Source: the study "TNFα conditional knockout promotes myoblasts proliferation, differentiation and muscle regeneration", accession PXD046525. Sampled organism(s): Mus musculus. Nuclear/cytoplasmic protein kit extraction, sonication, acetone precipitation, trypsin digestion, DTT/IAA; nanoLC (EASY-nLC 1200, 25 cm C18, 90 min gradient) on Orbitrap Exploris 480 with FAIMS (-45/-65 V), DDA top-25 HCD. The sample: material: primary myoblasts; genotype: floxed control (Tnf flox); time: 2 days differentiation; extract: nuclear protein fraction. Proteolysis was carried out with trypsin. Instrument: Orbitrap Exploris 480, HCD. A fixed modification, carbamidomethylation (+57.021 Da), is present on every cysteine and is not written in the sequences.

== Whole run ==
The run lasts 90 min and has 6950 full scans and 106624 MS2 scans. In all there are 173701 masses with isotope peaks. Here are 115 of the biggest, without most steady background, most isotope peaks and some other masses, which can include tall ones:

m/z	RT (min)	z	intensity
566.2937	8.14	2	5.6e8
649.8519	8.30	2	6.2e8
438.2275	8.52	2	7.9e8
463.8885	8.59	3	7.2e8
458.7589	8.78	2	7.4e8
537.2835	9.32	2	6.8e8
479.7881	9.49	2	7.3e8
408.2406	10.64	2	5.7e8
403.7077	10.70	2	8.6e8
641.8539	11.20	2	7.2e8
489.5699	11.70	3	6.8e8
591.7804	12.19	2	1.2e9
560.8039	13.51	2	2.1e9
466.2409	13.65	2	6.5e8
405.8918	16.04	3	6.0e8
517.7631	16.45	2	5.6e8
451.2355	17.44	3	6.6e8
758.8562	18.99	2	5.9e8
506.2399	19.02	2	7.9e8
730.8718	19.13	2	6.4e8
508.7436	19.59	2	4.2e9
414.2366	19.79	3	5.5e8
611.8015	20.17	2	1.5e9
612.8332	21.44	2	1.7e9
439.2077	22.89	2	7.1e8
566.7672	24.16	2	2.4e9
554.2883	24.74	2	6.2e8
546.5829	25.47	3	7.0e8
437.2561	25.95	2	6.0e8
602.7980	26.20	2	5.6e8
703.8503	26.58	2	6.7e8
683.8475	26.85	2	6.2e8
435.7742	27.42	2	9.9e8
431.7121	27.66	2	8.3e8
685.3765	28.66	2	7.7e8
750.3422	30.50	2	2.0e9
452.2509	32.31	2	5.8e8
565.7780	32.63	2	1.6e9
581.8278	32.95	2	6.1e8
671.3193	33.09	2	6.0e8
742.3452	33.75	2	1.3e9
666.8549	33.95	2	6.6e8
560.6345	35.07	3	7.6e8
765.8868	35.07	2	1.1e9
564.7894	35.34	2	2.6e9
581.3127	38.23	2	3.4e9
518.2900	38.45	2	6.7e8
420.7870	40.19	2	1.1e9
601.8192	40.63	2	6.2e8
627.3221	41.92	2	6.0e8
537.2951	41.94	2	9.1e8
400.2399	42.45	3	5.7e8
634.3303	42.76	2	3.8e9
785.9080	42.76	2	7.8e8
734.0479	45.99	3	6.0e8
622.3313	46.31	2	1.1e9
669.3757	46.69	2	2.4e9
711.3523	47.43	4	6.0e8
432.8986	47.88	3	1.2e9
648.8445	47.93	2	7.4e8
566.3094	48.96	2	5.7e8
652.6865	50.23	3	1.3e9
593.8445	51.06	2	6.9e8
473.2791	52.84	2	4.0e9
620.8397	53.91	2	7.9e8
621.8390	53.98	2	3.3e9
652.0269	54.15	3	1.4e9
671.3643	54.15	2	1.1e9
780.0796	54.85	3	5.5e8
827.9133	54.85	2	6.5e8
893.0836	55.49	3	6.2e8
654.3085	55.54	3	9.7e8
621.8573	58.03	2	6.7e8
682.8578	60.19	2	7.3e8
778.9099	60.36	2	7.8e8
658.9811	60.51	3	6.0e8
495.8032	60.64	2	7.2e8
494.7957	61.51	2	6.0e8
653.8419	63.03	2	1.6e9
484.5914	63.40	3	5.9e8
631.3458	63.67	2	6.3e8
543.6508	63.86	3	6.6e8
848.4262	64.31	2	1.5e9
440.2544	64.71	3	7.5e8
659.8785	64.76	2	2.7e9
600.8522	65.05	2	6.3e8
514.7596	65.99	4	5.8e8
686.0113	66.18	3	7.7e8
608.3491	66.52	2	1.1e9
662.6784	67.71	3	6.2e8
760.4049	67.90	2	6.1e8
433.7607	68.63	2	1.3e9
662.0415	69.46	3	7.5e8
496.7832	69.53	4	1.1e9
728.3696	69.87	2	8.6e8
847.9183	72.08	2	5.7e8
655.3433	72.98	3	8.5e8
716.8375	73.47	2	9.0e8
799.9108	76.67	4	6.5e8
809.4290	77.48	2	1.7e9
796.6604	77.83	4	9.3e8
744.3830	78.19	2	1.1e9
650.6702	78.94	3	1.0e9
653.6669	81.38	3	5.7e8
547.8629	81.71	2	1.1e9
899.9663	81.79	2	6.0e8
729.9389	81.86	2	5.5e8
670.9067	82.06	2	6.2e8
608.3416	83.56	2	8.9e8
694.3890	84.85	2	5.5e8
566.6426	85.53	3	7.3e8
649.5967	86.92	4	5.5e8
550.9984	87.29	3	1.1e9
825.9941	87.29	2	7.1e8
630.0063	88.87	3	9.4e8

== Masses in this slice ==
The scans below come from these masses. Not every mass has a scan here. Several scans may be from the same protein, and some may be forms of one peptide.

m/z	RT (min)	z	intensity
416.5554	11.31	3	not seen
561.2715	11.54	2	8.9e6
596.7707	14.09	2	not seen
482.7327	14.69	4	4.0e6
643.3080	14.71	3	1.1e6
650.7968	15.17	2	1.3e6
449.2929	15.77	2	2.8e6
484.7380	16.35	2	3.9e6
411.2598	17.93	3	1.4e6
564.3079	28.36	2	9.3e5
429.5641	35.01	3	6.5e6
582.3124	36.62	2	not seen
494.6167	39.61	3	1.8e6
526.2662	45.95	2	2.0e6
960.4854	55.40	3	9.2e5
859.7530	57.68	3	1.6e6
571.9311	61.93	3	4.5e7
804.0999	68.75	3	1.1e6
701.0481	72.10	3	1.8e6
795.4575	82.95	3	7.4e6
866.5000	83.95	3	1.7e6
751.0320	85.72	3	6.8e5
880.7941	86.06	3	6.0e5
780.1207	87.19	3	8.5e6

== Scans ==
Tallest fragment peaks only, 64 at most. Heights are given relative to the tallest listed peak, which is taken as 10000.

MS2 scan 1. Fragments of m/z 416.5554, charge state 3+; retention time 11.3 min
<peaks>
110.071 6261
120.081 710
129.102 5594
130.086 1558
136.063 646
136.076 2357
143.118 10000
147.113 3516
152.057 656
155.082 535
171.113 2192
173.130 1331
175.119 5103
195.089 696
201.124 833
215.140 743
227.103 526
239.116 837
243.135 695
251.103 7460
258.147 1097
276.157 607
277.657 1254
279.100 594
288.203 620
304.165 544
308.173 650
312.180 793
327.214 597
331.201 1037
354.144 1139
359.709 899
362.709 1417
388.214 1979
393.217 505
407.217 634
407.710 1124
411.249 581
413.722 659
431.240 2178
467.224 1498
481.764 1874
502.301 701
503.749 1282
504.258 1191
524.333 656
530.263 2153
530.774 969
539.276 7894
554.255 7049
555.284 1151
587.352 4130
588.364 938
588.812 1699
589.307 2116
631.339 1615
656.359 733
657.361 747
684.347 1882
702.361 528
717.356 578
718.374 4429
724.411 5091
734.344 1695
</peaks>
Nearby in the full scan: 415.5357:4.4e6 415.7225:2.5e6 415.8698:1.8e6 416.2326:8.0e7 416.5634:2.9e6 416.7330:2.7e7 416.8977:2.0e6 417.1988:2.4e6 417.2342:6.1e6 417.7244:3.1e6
Peaks accounted for: 175.119 -> y1, 288.203 -> y2, 587.352 -> y5, 724.411 -> y6, 362.709 -> y6 2+, 431.240 -> y7 2+, 481.764 -> y8 2+, 539.276 -> y9 2+, 588.812 -> y10 2+, 171.113 -> b2, 143.118 -> a2, 258.147 -> a3, 195.089 -> internal-HG, 215.140 -> internal-EI-CO, 239.116 -> internal-TH, 243.135 -> internal-EI, 354.144 -> internal-DTH, 110.071 -> immonium H
Sequence: AVDTHHGEILR (very high)

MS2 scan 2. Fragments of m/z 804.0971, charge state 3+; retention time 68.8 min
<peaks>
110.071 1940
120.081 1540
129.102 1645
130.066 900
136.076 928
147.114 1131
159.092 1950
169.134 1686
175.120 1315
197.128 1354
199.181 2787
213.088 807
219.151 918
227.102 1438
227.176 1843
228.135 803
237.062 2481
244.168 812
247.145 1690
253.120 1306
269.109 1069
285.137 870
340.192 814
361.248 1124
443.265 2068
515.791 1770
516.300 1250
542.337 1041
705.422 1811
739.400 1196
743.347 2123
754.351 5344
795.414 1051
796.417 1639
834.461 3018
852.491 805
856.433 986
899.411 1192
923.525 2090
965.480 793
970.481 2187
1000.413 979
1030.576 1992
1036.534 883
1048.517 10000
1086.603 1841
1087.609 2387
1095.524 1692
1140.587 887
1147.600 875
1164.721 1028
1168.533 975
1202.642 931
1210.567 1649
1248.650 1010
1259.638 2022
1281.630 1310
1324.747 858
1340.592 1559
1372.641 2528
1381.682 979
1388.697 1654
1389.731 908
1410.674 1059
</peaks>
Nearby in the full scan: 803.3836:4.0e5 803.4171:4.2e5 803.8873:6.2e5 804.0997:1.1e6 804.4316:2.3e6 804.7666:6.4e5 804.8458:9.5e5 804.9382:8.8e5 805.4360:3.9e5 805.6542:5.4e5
Peaks accounted for: 147.114 -> y1, 361.248 -> y3, 705.422 -> y7, 834.461 -> y8, 1030.576 -> y10, 515.791 -> y10 2+, 1087.609 -> y11, 1202.642 -> y12, 1259.638 -> y13, 1388.697 -> y14, 227.176 -> b2, 739.400 -> b8, 852.491 -> b9, 923.525 -> b10, 129.102 -> y1-H2O, 1140.587 -> y24-NH3 2+, 199.181 -> a2
Sequence: IITGGAPELAVEGN(+0.98)GPVESSAVLTK (very high)

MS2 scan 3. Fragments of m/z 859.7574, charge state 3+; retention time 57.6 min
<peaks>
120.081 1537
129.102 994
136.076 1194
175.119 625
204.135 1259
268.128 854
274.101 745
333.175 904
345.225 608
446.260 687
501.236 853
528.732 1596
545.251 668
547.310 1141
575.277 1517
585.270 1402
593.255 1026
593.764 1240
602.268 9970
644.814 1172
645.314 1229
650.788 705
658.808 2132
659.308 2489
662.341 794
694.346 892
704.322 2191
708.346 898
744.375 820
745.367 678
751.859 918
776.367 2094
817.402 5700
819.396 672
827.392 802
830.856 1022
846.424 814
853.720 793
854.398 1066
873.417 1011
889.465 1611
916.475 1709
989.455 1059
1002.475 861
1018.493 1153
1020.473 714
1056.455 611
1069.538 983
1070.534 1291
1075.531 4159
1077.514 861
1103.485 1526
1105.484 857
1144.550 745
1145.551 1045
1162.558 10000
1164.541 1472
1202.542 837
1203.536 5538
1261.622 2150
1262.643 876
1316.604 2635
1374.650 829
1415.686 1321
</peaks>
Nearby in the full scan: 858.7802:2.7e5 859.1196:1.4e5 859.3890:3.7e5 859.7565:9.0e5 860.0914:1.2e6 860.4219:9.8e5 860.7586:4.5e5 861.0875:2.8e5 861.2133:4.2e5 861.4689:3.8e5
Peaks accounted for: 204.135 -> y2, 333.175 -> y3, 446.260 -> y4, 547.310 -> y5, 662.341 -> y6, 776.367 -> y7, 889.465 -> y8, 1018.493 -> y9, 1075.531 -> y10, 1162.558 -> y11, 1261.622 -> y12, 745.367 -> y14 2+, 744.375 -> b6, 873.417 -> b7, 501.236 -> b8 2+, 1203.536 -> b10, 602.268 -> b10 2+, 1316.604 -> b11, 658.808 -> b11 2+, 1415.686 -> b12, 708.346 -> b12 2+, 751.859 -> b13 2+, 129.102 -> y1-H2O, 645.314 -> y6-NH3, 1144.550 -> y11-H2O, 1145.551 -> y11-NH3, 593.255 -> b10-H2O 2+, 593.764 -> b10-NH3 2+, 274.101 -> internal-SGE, 120.081 -> immonium F, 659.308 -> b11 2+ M+1
Sequence: FPVREDEQSDLVSGELNDTIEGK (high)

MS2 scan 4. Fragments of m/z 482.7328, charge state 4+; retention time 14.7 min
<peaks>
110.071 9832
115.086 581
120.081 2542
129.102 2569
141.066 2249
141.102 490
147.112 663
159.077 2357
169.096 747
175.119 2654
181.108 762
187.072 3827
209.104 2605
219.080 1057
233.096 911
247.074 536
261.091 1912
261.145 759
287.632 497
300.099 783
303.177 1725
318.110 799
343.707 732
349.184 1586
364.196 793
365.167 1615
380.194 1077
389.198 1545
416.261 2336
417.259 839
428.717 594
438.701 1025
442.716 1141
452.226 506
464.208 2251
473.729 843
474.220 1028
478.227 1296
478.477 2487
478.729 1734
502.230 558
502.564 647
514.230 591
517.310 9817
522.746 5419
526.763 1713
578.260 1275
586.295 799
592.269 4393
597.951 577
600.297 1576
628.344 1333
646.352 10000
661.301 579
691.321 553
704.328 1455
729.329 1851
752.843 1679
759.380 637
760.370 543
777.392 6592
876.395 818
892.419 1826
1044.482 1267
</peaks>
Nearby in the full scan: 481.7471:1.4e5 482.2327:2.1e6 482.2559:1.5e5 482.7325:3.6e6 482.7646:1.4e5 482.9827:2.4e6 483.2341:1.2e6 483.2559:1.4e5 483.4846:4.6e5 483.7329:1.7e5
Peaks accounted for: 175.119 -> y1, 349.184 -> y3, 464.208 -> y4, 592.269 -> y5, 729.329 -> y6, 365.167 -> y6 2+, 876.395 -> y7, 438.701 -> y7 2+, 474.220 -> y8 2+, 1044.482 -> y9, 522.746 -> y9 2+, 752.843 -> y13 2+, 502.230 -> y13 3+, 209.104 -> b2, 261.145 -> b5 2+, 442.716 -> b8 2+, 526.763 -> b10 2+, 600.297 -> b11 2+, 287.632 -> y5-H2O 2+, 514.230 -> y9-NH3 2+, 578.260 -> y10-H2O 2+, 181.108 -> a2, 478.227 -> precursor-H2O 4+, 478.477 -> precursor-NH3 4+, 141.066 -> internal-AS-H2O, 141.102 -> internal-PA-CO, 159.077 -> internal-AS, 169.096 -> internal-PA, 110.071 -> immonium H, 120.081 -> immonium F, 478.729 -> precursor-NH3 4+ M+1, 502.564 -> y13 3+ M+1
Sequence: HASKPSFEPAFHQDSSR (very high)

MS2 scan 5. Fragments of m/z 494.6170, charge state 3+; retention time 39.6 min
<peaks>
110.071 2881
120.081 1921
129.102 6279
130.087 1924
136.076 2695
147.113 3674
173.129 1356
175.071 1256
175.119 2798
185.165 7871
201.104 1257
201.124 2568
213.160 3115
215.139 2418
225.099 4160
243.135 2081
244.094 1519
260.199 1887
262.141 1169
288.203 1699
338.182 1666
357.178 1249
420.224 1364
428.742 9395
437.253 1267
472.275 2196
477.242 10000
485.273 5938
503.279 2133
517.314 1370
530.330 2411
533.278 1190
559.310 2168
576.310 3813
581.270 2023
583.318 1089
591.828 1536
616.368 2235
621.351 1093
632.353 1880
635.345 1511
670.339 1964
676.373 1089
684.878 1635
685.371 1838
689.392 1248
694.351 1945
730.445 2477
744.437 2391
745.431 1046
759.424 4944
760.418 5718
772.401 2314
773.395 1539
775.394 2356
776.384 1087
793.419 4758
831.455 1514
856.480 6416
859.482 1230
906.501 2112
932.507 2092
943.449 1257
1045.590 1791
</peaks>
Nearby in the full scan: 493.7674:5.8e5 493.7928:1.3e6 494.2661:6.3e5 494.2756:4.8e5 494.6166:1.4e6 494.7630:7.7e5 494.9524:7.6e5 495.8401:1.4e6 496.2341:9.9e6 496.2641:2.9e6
Peaks accounted for: 147.113 -> y1, 260.199 -> y2, 503.279 -> y4, 616.368 -> y5, 831.455 -> y7, 932.507 -> y8, 1045.590 -> y9, 591.828 -> y10 2+, 635.345 -> y11 2+, 684.878 -> y12 2+, 213.160 -> b2, 437.253 -> b4, 129.102 -> y1-H2O, 130.087 -> y1-NH3, 485.273 -> y4-H2O, 583.318 -> y10-NH3 2+, 185.165 -> a2, 338.182 -> internal-SHL, 357.178 -> internal-LNE, 110.071 -> immonium H
Sequence: LVSHLTSQLNELK (very high)
Probably mixed in: MPSLSPIDK, 2+, precursor 494.26. Ions: 262.141 -> y2, 472.275 -> y4, 559.310 -> y5, 759.424 -> y7, 856.480 -> y8

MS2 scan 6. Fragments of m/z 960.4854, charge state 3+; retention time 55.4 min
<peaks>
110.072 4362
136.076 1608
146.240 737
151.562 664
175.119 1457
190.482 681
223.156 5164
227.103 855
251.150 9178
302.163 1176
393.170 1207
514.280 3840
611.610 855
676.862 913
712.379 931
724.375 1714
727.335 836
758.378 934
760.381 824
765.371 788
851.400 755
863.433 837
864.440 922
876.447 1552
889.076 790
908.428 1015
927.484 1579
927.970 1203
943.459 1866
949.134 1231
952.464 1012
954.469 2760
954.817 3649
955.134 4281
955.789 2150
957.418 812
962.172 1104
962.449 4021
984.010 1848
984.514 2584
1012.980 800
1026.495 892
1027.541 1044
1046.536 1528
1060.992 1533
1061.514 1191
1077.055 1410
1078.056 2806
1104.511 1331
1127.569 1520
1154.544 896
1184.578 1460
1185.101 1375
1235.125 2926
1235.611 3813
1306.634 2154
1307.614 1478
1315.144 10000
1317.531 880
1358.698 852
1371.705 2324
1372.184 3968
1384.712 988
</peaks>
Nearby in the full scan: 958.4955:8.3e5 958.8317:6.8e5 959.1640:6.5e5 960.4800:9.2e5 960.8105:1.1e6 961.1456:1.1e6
Peaks accounted for: 175.119 -> y1, 1027.541 -> y8, 514.280 -> y8 2+, 676.862 -> y11 2+, 712.379 -> y12 2+, 863.433 -> y15 2+, 927.484 -> y16 2+, 984.010 -> y17 2+, 1077.055 -> y18 2+, 1127.569 -> y19 2+, 1184.578 -> y20 2+, 1235.125 -> y21 2+, 1315.144 -> y22 2+, 1371.705 -> y23 2+, 251.150 -> b2, 1026.495 -> b8, 1154.544 -> b9, 1306.634 -> y22-NH3 2+, 393.170 -> b3-H2O, 223.156 -> a2, 954.469 -> precursor-H2O 3+, 954.817 -> precursor-NH3 3+, 110.072 -> immonium H, 984.514 -> y17 2+ M+1
Sequence: HLCTNTWIQSTNAPIDVEEERPIR (high)

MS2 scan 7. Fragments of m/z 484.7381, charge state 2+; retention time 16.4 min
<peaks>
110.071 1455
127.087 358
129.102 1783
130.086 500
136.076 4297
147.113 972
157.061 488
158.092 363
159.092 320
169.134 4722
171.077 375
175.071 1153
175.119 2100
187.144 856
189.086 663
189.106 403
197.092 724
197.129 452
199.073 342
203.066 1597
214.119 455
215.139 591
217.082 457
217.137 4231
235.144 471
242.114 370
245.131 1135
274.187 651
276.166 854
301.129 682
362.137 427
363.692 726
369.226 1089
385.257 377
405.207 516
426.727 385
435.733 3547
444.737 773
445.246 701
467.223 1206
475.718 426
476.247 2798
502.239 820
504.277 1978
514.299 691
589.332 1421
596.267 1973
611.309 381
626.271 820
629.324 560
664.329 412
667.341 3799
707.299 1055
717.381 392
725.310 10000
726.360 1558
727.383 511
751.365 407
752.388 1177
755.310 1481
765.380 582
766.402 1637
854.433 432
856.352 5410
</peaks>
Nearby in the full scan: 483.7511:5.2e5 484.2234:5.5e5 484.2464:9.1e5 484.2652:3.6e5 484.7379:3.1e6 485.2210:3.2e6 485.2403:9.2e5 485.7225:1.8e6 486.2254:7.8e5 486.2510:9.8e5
Peaks accounted for: 175.119 -> y1, 276.166 -> y2, 405.207 -> y3, 476.247 -> y4, 589.332 -> y5, 752.388 -> y6, 217.082 -> b2, 158.092 -> y1-NH3, 199.073 -> b2-H2O, 362.137 -> b3-H2O, 189.086 -> a2, 136.076 -> immonium Y
Sequence: ESYLAETR (very high)

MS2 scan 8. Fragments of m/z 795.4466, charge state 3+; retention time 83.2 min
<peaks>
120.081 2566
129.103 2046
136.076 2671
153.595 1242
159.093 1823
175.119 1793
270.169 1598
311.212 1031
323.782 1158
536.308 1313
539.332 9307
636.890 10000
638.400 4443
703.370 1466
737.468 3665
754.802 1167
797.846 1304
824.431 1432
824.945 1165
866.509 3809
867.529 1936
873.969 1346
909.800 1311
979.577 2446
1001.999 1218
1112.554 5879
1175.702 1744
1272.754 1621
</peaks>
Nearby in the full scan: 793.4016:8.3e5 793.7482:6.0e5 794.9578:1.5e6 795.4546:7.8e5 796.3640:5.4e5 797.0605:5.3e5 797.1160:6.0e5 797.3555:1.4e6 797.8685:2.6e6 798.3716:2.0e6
Peaks accounted for: 175.119 -> y1, 539.332 -> y5, 270.169 -> y5 2+, 638.400 -> y6, 737.468 -> y7, 866.509 -> y8, 1175.702 -> y11, 1272.754 -> y12, 636.890 -> y12 2+, 1112.554 -> b11, 703.370 -> b14 2+, 824.431 -> b16 2+, 873.969 -> b17 2+, 536.308 -> internal-PPVLE
Sequence: DKEGPSSIVQAPPVLEVVPPLGR (high)

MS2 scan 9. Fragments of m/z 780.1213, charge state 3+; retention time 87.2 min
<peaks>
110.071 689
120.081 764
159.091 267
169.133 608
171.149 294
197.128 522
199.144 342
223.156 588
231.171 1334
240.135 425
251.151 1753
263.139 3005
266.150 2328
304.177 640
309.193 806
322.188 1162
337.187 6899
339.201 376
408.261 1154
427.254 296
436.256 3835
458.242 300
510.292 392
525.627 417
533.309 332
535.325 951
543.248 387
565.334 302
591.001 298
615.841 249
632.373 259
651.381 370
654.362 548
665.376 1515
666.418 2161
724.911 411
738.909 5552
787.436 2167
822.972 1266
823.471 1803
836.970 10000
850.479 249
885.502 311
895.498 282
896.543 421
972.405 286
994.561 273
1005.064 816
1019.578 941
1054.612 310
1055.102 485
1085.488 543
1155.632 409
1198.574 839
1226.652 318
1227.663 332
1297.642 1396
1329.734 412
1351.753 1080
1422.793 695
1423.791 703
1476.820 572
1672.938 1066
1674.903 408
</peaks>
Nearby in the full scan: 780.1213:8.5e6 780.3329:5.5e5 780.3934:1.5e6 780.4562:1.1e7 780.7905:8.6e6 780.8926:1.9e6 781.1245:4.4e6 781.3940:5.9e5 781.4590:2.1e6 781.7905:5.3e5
Peaks accounted for: 231.171 -> y2, 666.418 -> y7, 251.151 -> b2, 322.188 -> b3, 1019.578 -> b10, 510.292 -> b10 2+, 615.841 -> b13 2+, 1329.734 -> b14, 665.376 -> b14 2+, 1476.820 -> b15, 738.909 -> b15 2+, 787.436 -> b16 2+, 1672.938 -> b17, 836.970 -> b17 2+, 885.502 -> b18 2+, 1005.064 -> b21 2+, 304.177 -> b3-H2O, 1155.632 -> b12-H2O, 223.156 -> a2, 169.133 -> internal-PV-CO, 171.149 -> internal-VV-CO, 197.128 -> internal-PV, 199.144 -> internal-VV, 240.135 -> internal-PAA, 266.150 -> internal-APP, 337.187 -> internal-PPAA, 339.201 -> internal-PAAV, 436.256 -> internal-PPAAV, 458.242 -> internal-PGGVF, 533.309 -> internal-PVPPAA, 535.325 -> internal-PPAAVV, 110.071 -> immonium H, 120.081 -> immonium F
Sequence: HLAPPGLHPVPGGVFPVPPAAVVL (very high)

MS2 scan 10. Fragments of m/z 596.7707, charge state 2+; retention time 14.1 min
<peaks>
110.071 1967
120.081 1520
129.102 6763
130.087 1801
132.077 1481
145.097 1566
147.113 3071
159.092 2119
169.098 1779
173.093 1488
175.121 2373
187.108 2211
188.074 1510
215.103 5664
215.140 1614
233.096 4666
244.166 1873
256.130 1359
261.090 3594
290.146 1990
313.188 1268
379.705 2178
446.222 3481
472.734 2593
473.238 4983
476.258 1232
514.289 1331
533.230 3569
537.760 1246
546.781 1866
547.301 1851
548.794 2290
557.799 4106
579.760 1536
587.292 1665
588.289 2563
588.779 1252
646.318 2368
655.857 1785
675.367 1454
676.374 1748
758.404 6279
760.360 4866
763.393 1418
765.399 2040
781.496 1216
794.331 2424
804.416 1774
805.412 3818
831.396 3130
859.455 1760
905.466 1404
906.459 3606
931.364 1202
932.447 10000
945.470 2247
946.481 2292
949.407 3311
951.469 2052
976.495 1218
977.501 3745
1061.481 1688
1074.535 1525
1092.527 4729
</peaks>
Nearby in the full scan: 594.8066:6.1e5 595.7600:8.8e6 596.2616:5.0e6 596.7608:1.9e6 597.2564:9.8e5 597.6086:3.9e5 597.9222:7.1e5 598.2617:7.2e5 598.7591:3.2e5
Peaks accounted for: 175.121 -> y1, 290.146 -> y2, 533.230 -> y4, 646.318 -> y5, 760.360 -> y6, 831.396 -> y7, 932.447 -> y8, 1061.481 -> y9, 261.090 -> b2, 233.096 -> a2
Sequence: METANLQDDR (very high)

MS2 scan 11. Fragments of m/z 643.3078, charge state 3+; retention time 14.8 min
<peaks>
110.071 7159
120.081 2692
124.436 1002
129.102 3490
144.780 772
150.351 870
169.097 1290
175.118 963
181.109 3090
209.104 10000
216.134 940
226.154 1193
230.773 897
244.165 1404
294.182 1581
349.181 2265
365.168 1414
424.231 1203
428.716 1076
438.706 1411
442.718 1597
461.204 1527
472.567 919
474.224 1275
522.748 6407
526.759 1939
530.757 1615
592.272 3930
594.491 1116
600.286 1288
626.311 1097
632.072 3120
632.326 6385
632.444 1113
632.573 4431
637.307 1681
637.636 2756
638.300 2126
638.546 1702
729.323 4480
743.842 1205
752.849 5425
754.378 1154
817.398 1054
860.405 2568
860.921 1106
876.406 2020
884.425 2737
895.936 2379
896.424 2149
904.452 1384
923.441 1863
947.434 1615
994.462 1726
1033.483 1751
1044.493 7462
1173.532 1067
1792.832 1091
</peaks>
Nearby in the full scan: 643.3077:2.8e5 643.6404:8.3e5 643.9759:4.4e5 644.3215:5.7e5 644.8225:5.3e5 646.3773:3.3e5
The same neutral mass as scan 4, at another charge and at about the same time. Shared peaks include scan 4's y6, y6 2+, y7, y7 2+, y8 2+, y9, y9 2+ and y13 2+.
Peaks accounted for: 175.118 -> y1, 349.181 -> y3, 592.272 -> y5, 729.323 -> y6, 365.168 -> y6 2+, 876.406 -> y7, 438.706 -> y7 2+, 947.434 -> y8, 474.224 -> y8 2+, 1044.493 -> y9, 522.748 -> y9 2+, 1173.532 -> y10, 752.849 -> y13 2+, 860.405 -> y15 2+, 895.936 -> y16 2+, 209.104 -> b2, 424.231 -> b4, 884.425 -> b8, 442.718 -> b8 2+, 526.759 -> b10 2+, 600.286 -> b11 2+, 743.842 -> y13-H2O 2+, 181.109 -> a2, 637.307 -> precursor-H2O 3+, 637.636 -> precursor-NH3 3+, 169.097 -> internal-PA, 216.134 -> internal-SK, 226.154 -> internal-KP, 461.204 -> internal-PSFE, 110.071 -> immonium H, 120.081 -> immonium F
Sequence: HASKPSFEPAFHQDSSR (very high)

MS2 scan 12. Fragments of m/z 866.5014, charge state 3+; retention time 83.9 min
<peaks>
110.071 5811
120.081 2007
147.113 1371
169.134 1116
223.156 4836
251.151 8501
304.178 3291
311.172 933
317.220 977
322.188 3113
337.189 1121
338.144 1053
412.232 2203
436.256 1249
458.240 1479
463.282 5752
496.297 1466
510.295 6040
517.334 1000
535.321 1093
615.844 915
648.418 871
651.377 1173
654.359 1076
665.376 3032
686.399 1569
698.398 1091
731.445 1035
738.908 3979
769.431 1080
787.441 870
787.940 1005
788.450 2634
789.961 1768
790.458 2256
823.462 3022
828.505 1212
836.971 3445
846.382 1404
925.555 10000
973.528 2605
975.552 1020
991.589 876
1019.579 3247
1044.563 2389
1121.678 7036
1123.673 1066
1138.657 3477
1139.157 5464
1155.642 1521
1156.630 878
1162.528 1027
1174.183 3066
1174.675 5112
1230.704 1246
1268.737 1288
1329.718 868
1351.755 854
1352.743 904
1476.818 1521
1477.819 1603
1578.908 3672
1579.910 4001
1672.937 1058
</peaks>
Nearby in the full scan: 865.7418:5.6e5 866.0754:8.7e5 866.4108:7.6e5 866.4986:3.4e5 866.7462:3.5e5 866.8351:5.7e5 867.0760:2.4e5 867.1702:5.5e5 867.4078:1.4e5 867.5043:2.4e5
Compared with scan 9, the neutral mass is about 259.14 Da heavier. Recurring here: that scan's b10 2+, b13 2+, b14 2+, b15, b15 2+, b16 2+, b17 and b17 2+. Shifted by that mass: scan 9's y7 to 925.555 (y9 here).
Peaks accounted for: 147.113 -> y1, 731.445 -> y7, 828.505 -> y8, 925.555 -> y9, 463.282 -> y9 2+, 1121.678 -> y11, 1268.737 -> y12, 1578.908 -> y16, 789.961 -> y16 2+, 1138.657 -> y23 2+, 1174.183 -> y24 2+, 1230.704 -> y25 2+, 251.151 -> b2, 322.188 -> b3, 686.399 -> b7, 823.462 -> b8, 412.232 -> b8 2+, 1019.579 -> b10, 510.295 -> b10 2+, 615.844 -> b13 2+, 665.376 -> b14 2+, 1476.818 -> b15, 738.908 -> b15 2+, 787.441 -> b16 2+, 1672.937 -> b17, 836.971 -> b17 2+, 304.178 -> b3-H2O, 1155.642 -> b12-H2O, 223.156 -> a2, 991.589 -> a10, 311.172 -> internal-VPGG, 337.189 -> internal-PPAA, 436.256 -> internal-PPAAV, 458.240 -> internal-PGGVF, 110.071 -> immonium H, 120.081 -> immonium F, 787.940 -> b16 2+ M+1, 790.458 -> y16 2+ M+1, 1139.157 -> y23 2+ M+1, 1174.675 -> y24 2+ M+1, 1477.819 -> b15 M+1, 1579.910 -> y16 M+1
Sequence: HLAPPGLHPVPGGVFPVPPAAVVLMK (very high)
Probably mixed in: AHEPTYFTVDCTEAGQGDVSIGIK, 3+, precursor 865.74. Ions: 317.220 -> y3, 338.144 -> b3, 517.334 -> y5, 788.450 -> y8, 846.382 -> b7, 973.528 -> y10

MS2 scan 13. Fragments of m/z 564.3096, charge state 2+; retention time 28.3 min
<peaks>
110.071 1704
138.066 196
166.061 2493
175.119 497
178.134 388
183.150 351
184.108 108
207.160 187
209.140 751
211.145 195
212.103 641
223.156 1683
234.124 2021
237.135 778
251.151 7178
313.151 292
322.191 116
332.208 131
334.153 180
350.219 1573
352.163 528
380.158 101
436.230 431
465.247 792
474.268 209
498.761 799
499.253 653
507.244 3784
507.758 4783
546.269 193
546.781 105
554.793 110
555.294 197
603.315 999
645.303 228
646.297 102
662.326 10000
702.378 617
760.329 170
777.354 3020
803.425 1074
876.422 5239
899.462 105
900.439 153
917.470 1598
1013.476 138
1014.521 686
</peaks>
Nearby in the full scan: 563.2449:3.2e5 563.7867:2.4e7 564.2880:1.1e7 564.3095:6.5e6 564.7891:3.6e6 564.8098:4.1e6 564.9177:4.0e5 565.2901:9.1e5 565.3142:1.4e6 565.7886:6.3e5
Peaks accounted for: 175.119 -> y1, 474.268 -> y4, 603.315 -> y5, 702.378 -> y6, 803.425 -> y7, 917.470 -> y8, 1014.521 -> y9, 211.145 -> b2, 899.462 -> y8-H2O, 900.439 -> y8-NH3, 498.761 -> y9-H2O 2+, 499.253 -> y9-NH3 2+, 183.150 -> a2, 313.151 -> internal-PNT
Sequence: IPNTVEEAVR (very high)
Probably mixed in: LHVDPENFR, 2+, precursor 563.79. Ions: 251.151 -> b2, 350.219 -> b3, 436.230 -> y3, 465.247 -> b4, 662.326 -> y5, 777.354 -> y6, 876.422 -> y7, 1013.476 -> y8

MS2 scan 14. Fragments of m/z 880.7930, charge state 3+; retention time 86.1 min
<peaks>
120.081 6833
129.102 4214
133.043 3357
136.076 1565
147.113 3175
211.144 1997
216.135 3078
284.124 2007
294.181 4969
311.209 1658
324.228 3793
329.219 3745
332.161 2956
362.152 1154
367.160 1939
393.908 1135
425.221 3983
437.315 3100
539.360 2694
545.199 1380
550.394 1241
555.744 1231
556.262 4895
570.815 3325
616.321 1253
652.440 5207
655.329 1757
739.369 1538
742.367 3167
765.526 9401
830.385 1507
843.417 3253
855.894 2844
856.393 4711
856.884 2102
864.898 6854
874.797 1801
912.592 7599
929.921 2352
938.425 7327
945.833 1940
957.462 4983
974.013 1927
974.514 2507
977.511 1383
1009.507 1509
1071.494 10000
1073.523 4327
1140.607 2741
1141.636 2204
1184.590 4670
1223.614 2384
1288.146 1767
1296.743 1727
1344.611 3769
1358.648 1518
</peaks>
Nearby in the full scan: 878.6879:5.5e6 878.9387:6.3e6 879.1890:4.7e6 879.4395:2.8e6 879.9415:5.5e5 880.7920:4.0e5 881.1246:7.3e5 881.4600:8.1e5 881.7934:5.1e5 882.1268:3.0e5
Peaks accounted for: 147.113 -> y1, 294.181 -> y2, 425.221 -> y3, 556.262 -> y4, 655.329 -> y5, 742.367 -> y6, 843.417 -> y7, 957.462 -> y8, 1071.494 -> y9, 1184.590 -> y10, 1344.611 -> y11, 864.898 -> y15 2+, 938.425 -> y16 2+, 216.135 -> b2, 329.219 -> b3, 539.360 -> b5, 652.440 -> b6, 765.526 -> b7, 912.592 -> b8, 1296.743 -> b12, 129.102 -> y1-H2O, 855.894 -> y15-H2O 2+, 856.393 -> y15-NH3 2+, 929.921 -> y16-NH3 2+, 311.209 -> b3-H2O, 874.797 -> precursor-H2O 3+, 211.144 -> internal-LP, 284.124 -> internal-PEG, 324.228 -> internal-LPI, 437.315 -> internal-LPIL, 545.199 -> internal-PEGTC, 120.081 -> immonium F, 133.043 -> immonium C(cam)
Sequence: SKLPILIFPEGTCINNTSVMMFK (very high)

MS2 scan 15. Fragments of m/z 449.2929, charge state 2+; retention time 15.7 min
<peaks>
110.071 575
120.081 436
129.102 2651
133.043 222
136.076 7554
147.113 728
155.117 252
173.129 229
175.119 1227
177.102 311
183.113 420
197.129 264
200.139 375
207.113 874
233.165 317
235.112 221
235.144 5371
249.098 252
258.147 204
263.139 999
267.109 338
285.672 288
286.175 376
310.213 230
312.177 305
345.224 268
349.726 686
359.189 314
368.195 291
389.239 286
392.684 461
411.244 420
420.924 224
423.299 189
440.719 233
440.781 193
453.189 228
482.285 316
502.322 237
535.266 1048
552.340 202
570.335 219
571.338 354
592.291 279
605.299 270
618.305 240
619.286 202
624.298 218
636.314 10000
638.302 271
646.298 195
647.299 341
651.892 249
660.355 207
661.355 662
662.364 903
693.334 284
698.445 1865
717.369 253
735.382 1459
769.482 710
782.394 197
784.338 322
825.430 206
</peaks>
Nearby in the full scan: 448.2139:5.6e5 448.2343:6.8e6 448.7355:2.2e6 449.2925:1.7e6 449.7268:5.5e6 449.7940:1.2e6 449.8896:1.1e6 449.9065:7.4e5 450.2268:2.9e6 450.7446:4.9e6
Peaks accounted for: 147.113 -> y1, 389.239 -> y3, 502.322 -> y4, 698.445 -> y6, 349.726 -> y6 2+, 769.482 -> y7, 200.139 -> b2, 129.102 -> y1-H2O, 258.147 -> y2-H2O, 183.113 -> b2-NH3, 440.781 -> precursor-NH3 2+
Sequence: KAPVILEK (high)

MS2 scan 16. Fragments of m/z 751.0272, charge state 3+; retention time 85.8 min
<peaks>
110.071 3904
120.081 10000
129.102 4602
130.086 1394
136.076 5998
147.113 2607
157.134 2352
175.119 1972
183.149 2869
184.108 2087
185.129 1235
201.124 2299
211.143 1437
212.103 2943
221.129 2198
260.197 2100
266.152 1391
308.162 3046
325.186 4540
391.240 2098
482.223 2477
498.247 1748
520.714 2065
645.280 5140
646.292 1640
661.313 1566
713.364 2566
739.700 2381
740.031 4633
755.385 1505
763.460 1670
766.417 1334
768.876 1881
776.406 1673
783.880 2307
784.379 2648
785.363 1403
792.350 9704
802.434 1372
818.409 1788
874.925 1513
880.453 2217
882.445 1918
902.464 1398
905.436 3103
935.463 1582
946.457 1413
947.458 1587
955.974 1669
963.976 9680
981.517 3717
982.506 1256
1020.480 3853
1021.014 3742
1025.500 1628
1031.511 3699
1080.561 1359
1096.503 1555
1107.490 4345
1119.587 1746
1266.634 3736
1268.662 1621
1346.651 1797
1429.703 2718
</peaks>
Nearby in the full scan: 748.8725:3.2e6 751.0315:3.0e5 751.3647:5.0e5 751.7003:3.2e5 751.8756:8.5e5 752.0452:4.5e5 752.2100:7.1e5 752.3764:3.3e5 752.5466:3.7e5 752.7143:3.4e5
Peaks accounted for: 175.119 -> y1, 482.223 -> y3, 645.280 -> y4, 792.350 -> y5, 905.436 -> y6, 1020.480 -> y7, 1107.490 -> y8, 185.129 -> b2, 755.385 -> b7, 902.464 -> b8, 1031.511 -> b9, 1346.651 -> b12, 157.134 -> a2, 120.081 -> immonium F, 136.076 -> immonium Y
Sequence: ALDKTPEFELSDIFYFCR (high)

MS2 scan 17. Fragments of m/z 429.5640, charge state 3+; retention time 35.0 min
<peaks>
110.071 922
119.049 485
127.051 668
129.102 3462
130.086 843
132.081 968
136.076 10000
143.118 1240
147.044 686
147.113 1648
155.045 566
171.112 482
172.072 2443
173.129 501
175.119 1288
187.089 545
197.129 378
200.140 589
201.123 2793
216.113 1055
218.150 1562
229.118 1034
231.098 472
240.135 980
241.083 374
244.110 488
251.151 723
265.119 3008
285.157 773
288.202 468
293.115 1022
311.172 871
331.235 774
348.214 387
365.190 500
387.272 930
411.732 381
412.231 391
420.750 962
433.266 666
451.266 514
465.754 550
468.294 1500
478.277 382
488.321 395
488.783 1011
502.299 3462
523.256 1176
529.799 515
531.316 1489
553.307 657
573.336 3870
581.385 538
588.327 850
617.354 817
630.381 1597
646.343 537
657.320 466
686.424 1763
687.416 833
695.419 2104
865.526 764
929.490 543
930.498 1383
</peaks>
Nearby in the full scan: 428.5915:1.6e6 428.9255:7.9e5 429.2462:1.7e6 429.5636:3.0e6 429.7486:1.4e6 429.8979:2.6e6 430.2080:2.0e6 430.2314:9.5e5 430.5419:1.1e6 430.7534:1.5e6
Peaks accounted for: 147.113 -> y1, 218.150 -> y2, 331.235 -> y3, 468.294 -> y4, 695.419 -> y6, 348.214 -> y6 2+, 865.526 -> y8, 433.266 -> y8 2+, 293.115 -> b2, 129.102 -> y1-H2O, 130.086 -> y1-NH3, 200.140 -> y2-H2O, 201.123 -> y2-NH3, 451.266 -> y4-NH3, 488.783 -> y9-H2O 2+, 553.307 -> y10-H2O 2+, 265.119 -> a2, 143.118 -> internal-GI-CO, 171.112 -> internal-GI, 251.151 -> internal-IH, 285.157 -> internal-GIN, 478.277 -> internal-INIH, 110.071 -> immonium H, 136.076 -> immonium Y
Sequence: YEEGINIHLAK (very high)

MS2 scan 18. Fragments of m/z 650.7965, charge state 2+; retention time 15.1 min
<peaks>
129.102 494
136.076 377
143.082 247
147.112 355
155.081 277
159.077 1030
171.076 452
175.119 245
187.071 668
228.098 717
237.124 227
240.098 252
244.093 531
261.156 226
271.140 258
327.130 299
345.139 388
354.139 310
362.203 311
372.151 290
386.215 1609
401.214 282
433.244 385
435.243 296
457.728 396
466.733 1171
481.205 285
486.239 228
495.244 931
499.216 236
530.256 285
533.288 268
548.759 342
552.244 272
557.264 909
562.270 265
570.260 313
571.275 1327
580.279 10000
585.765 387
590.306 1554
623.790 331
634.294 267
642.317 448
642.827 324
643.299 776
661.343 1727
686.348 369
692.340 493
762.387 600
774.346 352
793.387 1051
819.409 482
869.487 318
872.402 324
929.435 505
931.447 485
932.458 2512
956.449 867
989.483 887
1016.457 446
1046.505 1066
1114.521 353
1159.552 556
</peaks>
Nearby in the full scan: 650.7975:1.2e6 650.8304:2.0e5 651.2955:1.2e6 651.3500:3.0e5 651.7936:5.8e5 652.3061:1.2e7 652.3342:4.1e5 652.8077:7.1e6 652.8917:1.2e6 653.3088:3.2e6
Peaks accounted for: 147.112 -> y1, 261.156 -> y2, 362.203 -> y3, 433.244 -> y4, 692.340 -> y6, 793.387 -> y7, 956.449 -> y8, 1114.521 -> y10, 187.071 -> b2, 244.093 -> b3, 345.139 -> b4, 129.102 -> y1-H2O, 548.759 -> y10-H2O 2+, 327.130 -> b4-H2O, 159.077 -> a2, 136.076 -> immonium Y
Sequence: DAGTYTCVATNK (very high)
Probably mixed in: MGPSGGEGVEPER, 2+, precursor 651.29. Ions: 175.119 -> y1, 401.214 -> y3, 530.256 -> y4, 686.348 -> y6, 929.435 -> y9

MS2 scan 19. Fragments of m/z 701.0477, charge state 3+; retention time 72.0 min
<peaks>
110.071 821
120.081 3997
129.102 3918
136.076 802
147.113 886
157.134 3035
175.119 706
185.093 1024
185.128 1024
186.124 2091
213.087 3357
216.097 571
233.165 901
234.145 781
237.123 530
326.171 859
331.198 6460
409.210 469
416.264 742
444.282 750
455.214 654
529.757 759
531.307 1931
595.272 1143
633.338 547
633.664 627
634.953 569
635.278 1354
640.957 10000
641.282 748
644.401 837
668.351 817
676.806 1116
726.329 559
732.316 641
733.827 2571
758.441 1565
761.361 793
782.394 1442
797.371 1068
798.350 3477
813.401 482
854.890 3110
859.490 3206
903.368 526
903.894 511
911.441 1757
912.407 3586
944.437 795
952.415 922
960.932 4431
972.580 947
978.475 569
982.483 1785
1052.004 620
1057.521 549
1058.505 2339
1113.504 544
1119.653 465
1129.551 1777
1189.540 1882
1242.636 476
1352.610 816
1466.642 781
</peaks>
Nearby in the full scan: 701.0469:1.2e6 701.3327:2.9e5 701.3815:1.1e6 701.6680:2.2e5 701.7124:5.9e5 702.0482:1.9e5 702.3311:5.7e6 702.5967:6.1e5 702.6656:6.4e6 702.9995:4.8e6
Peaks accounted for: 147.113 -> y1, 234.145 -> y2, 331.198 -> y3, 444.282 -> y4, 644.401 -> y6, 758.441 -> y7, 859.490 -> y8, 972.580 -> y9, 186.124 -> b2, 911.441 -> b9, 982.483 -> b10, 1129.551 -> b11, 1242.636 -> b12, 129.102 -> y1-H2O, 409.210 -> internal-PPDV, 120.081 -> immonium F
Sequence: GKPPDVSTEAFLTNLSIPSK (very high)

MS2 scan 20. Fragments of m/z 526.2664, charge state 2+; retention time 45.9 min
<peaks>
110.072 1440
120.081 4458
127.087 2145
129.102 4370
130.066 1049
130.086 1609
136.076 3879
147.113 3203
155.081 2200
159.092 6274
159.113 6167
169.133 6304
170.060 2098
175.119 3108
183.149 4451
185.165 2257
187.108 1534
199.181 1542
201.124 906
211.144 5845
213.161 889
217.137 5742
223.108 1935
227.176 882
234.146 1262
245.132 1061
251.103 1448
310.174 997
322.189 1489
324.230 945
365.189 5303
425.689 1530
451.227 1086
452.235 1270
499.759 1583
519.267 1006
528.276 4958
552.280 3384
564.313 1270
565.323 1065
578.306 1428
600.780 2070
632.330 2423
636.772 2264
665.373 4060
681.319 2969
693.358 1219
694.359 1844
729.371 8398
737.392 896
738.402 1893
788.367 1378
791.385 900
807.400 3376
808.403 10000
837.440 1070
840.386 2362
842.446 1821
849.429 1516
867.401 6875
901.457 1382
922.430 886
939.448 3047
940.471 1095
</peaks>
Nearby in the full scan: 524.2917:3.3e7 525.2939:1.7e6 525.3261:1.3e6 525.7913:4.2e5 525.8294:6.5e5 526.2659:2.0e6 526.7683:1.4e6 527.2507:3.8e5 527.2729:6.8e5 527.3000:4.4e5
Peaks accounted for: 175.119 -> y1, 322.189 -> y2, 451.227 -> y3, 564.313 -> y4, 693.358 -> y5, 807.400 -> y6, 245.132 -> b2, 217.137 -> a2, 120.081 -> immonium F
Sequence: LMNEIEFR (high)

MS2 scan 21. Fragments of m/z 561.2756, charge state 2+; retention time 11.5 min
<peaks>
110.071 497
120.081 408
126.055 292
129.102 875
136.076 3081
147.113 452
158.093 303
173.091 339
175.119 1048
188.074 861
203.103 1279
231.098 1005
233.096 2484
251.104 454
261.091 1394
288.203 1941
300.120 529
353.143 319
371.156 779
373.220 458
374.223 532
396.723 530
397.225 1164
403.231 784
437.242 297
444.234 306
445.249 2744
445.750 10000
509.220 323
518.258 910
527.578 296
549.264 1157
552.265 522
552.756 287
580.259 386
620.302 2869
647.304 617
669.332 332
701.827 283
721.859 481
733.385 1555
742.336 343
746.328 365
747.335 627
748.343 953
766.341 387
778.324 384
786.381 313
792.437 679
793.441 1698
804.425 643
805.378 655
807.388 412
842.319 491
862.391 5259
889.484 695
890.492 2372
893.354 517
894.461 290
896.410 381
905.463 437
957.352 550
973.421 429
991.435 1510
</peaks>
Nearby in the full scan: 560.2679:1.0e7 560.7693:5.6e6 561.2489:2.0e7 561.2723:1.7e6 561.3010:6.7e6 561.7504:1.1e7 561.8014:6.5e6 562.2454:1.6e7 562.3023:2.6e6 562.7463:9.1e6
Peaks accounted for: 175.119 -> y1, 549.264 -> y5, 620.302 -> y6, 733.385 -> y7, 804.425 -> y8, 905.463 -> y9, 158.093 -> y1-NH3, 444.234 -> y9-H2O 2+, 300.120 -> b3-H2O, 371.156 -> b4-H2O
Sequence: ESTALASTGER (very high)

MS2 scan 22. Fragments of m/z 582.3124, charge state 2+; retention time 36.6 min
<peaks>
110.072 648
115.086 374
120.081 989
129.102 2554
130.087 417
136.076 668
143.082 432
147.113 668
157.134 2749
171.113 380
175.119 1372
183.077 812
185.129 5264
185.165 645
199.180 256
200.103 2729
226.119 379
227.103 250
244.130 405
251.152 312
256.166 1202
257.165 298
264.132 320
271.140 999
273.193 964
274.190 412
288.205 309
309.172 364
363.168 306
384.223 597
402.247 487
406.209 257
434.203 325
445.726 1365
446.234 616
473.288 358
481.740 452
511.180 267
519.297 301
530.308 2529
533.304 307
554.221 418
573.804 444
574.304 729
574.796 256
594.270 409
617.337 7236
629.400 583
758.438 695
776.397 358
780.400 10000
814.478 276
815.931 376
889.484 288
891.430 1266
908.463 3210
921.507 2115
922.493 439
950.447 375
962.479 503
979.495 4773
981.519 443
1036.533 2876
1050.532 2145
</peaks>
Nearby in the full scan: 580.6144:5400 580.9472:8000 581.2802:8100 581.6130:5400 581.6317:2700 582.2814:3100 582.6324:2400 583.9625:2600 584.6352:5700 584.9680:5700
Peaks accounted for: -
Sequence: no confident match

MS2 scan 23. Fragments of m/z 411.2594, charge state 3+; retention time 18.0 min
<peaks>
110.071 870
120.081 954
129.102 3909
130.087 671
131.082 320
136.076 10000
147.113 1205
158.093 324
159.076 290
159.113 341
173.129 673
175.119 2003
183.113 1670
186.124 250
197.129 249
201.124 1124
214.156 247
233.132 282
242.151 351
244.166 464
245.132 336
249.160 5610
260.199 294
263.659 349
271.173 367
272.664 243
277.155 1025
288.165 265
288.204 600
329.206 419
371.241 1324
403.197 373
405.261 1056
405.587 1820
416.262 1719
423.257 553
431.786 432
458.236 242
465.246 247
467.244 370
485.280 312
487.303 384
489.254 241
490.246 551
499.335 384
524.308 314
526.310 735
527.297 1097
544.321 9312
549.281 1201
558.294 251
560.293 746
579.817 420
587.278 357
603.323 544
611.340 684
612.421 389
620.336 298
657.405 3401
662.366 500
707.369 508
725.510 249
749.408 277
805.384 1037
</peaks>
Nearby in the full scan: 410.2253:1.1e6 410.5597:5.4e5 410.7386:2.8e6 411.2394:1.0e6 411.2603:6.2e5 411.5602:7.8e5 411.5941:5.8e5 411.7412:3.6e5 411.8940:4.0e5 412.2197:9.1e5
Peaks accounted for: 175.119 -> y1, 371.241 -> y3, 186.124 -> y3 2+, 499.335 -> y4, 612.421 -> y5, 725.510 -> y6, 431.786 -> y7 2+, 242.151 -> b2, 158.093 -> y1-NH3, 487.303 -> y8-NH3 2+, 489.254 -> b4-H2O, 490.246 -> b4-NH3, 245.132 -> b4-H2O 2+, 603.323 -> b5-NH3, 214.156 -> a2, 405.261 -> precursor-H2O 3+, 405.587 -> precursor-NH3 3+, 110.071 -> immonium H
Sequence: QLQHLLKPVR (very high)

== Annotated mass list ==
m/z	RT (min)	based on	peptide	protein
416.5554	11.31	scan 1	AVDTHHGEILR	Scara3
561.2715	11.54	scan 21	ESTALASTGER	Phf3
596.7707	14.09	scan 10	METANLQDDR	Phf3
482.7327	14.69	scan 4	HASKPSFEPAFHQDSSR	Mypn
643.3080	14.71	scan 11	HASKPSFEPAFHQDSSR	Mypn
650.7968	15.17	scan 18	DAGTYTCVATNK	Mypn
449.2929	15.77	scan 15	KAPVILEK	Mypn
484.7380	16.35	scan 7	ESYLAETR	Mypn
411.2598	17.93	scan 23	QLQHLLKPVR	Itpr3
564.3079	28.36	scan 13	IPNTVEEAVR	Cstf3
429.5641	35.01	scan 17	YEEGINIHLAK	Cstf3
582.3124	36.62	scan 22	not assigned	-
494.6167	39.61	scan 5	LVSHLTSQLNELK	Itpr3
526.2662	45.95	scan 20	LMNEIEFR	Mypn
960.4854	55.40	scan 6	HLCTNTWIQSTNAPIDVEEERPIR	Itpr3
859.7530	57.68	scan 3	FPVREDEQSDLVSGELNDTIEGK	Phf3
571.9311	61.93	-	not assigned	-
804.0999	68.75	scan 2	IITGGAPELAVEGN(+0.98)GPVESSAVLTK	Cstf3
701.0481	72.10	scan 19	GKPPDVSTEAFLTNLSIPSK	Phf3
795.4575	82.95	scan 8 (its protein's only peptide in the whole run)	DKEGPSSIVQAPPVLEVVPPLGR	Cdc42ep4 (rests on one peptide)
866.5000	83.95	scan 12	HLAPPGLHPVPGGVFPVPPAAVVLMK	Cstf3
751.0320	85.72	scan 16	ALDKTPEFELSDIFYFCR	Gpat4
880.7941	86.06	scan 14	SKLPILIFPEGTCINNTSVMMFK	Gpat4
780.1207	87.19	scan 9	HLAPPGLHPVPGGVFPVPPAAVVL	Cstf3

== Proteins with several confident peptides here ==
- Scans 2, 9, 12, 13 and 17: 5 peptides of Cleavage stimulation factor subunit 3 (Cstf3, Q99LI7). These scans cover residues 193-203, 596-621 and 648-682 of its 717 residues.
- Scans 3, 10, 19 and 21: 4 peptides of PHD finger protein 3 (Phf3, B2RQG2). These scans cover residues 287-309, 447-456, 858-868 and 1540-1559 of its 2025 residues.
- Scans 4, 7, 11, 15, 18 and 20: 5 peptides of Myopalladin (Mypn, Q5DTJ9). These scans cover residues 18-25, 105-121, 908-915, 1135-1146 and 1165-1172 of its 1315 residues.
- Scans 5, 6 and 23: 3 peptides of Inositol 1,4,5-trisphosphate-gated calcium channel ITPR3 (Itpr3, P70227). These scans cover residues 391-414, 2065-2074 and 2634-2646 of its 2670 residues.
- Scans 14 and 16: 2 peptides of Glycerol-3-phosphate acyltransferase 4 (Gpat4, Q8K2C8). These scans cover residues 103-120 and 313-335 of its 456 residues.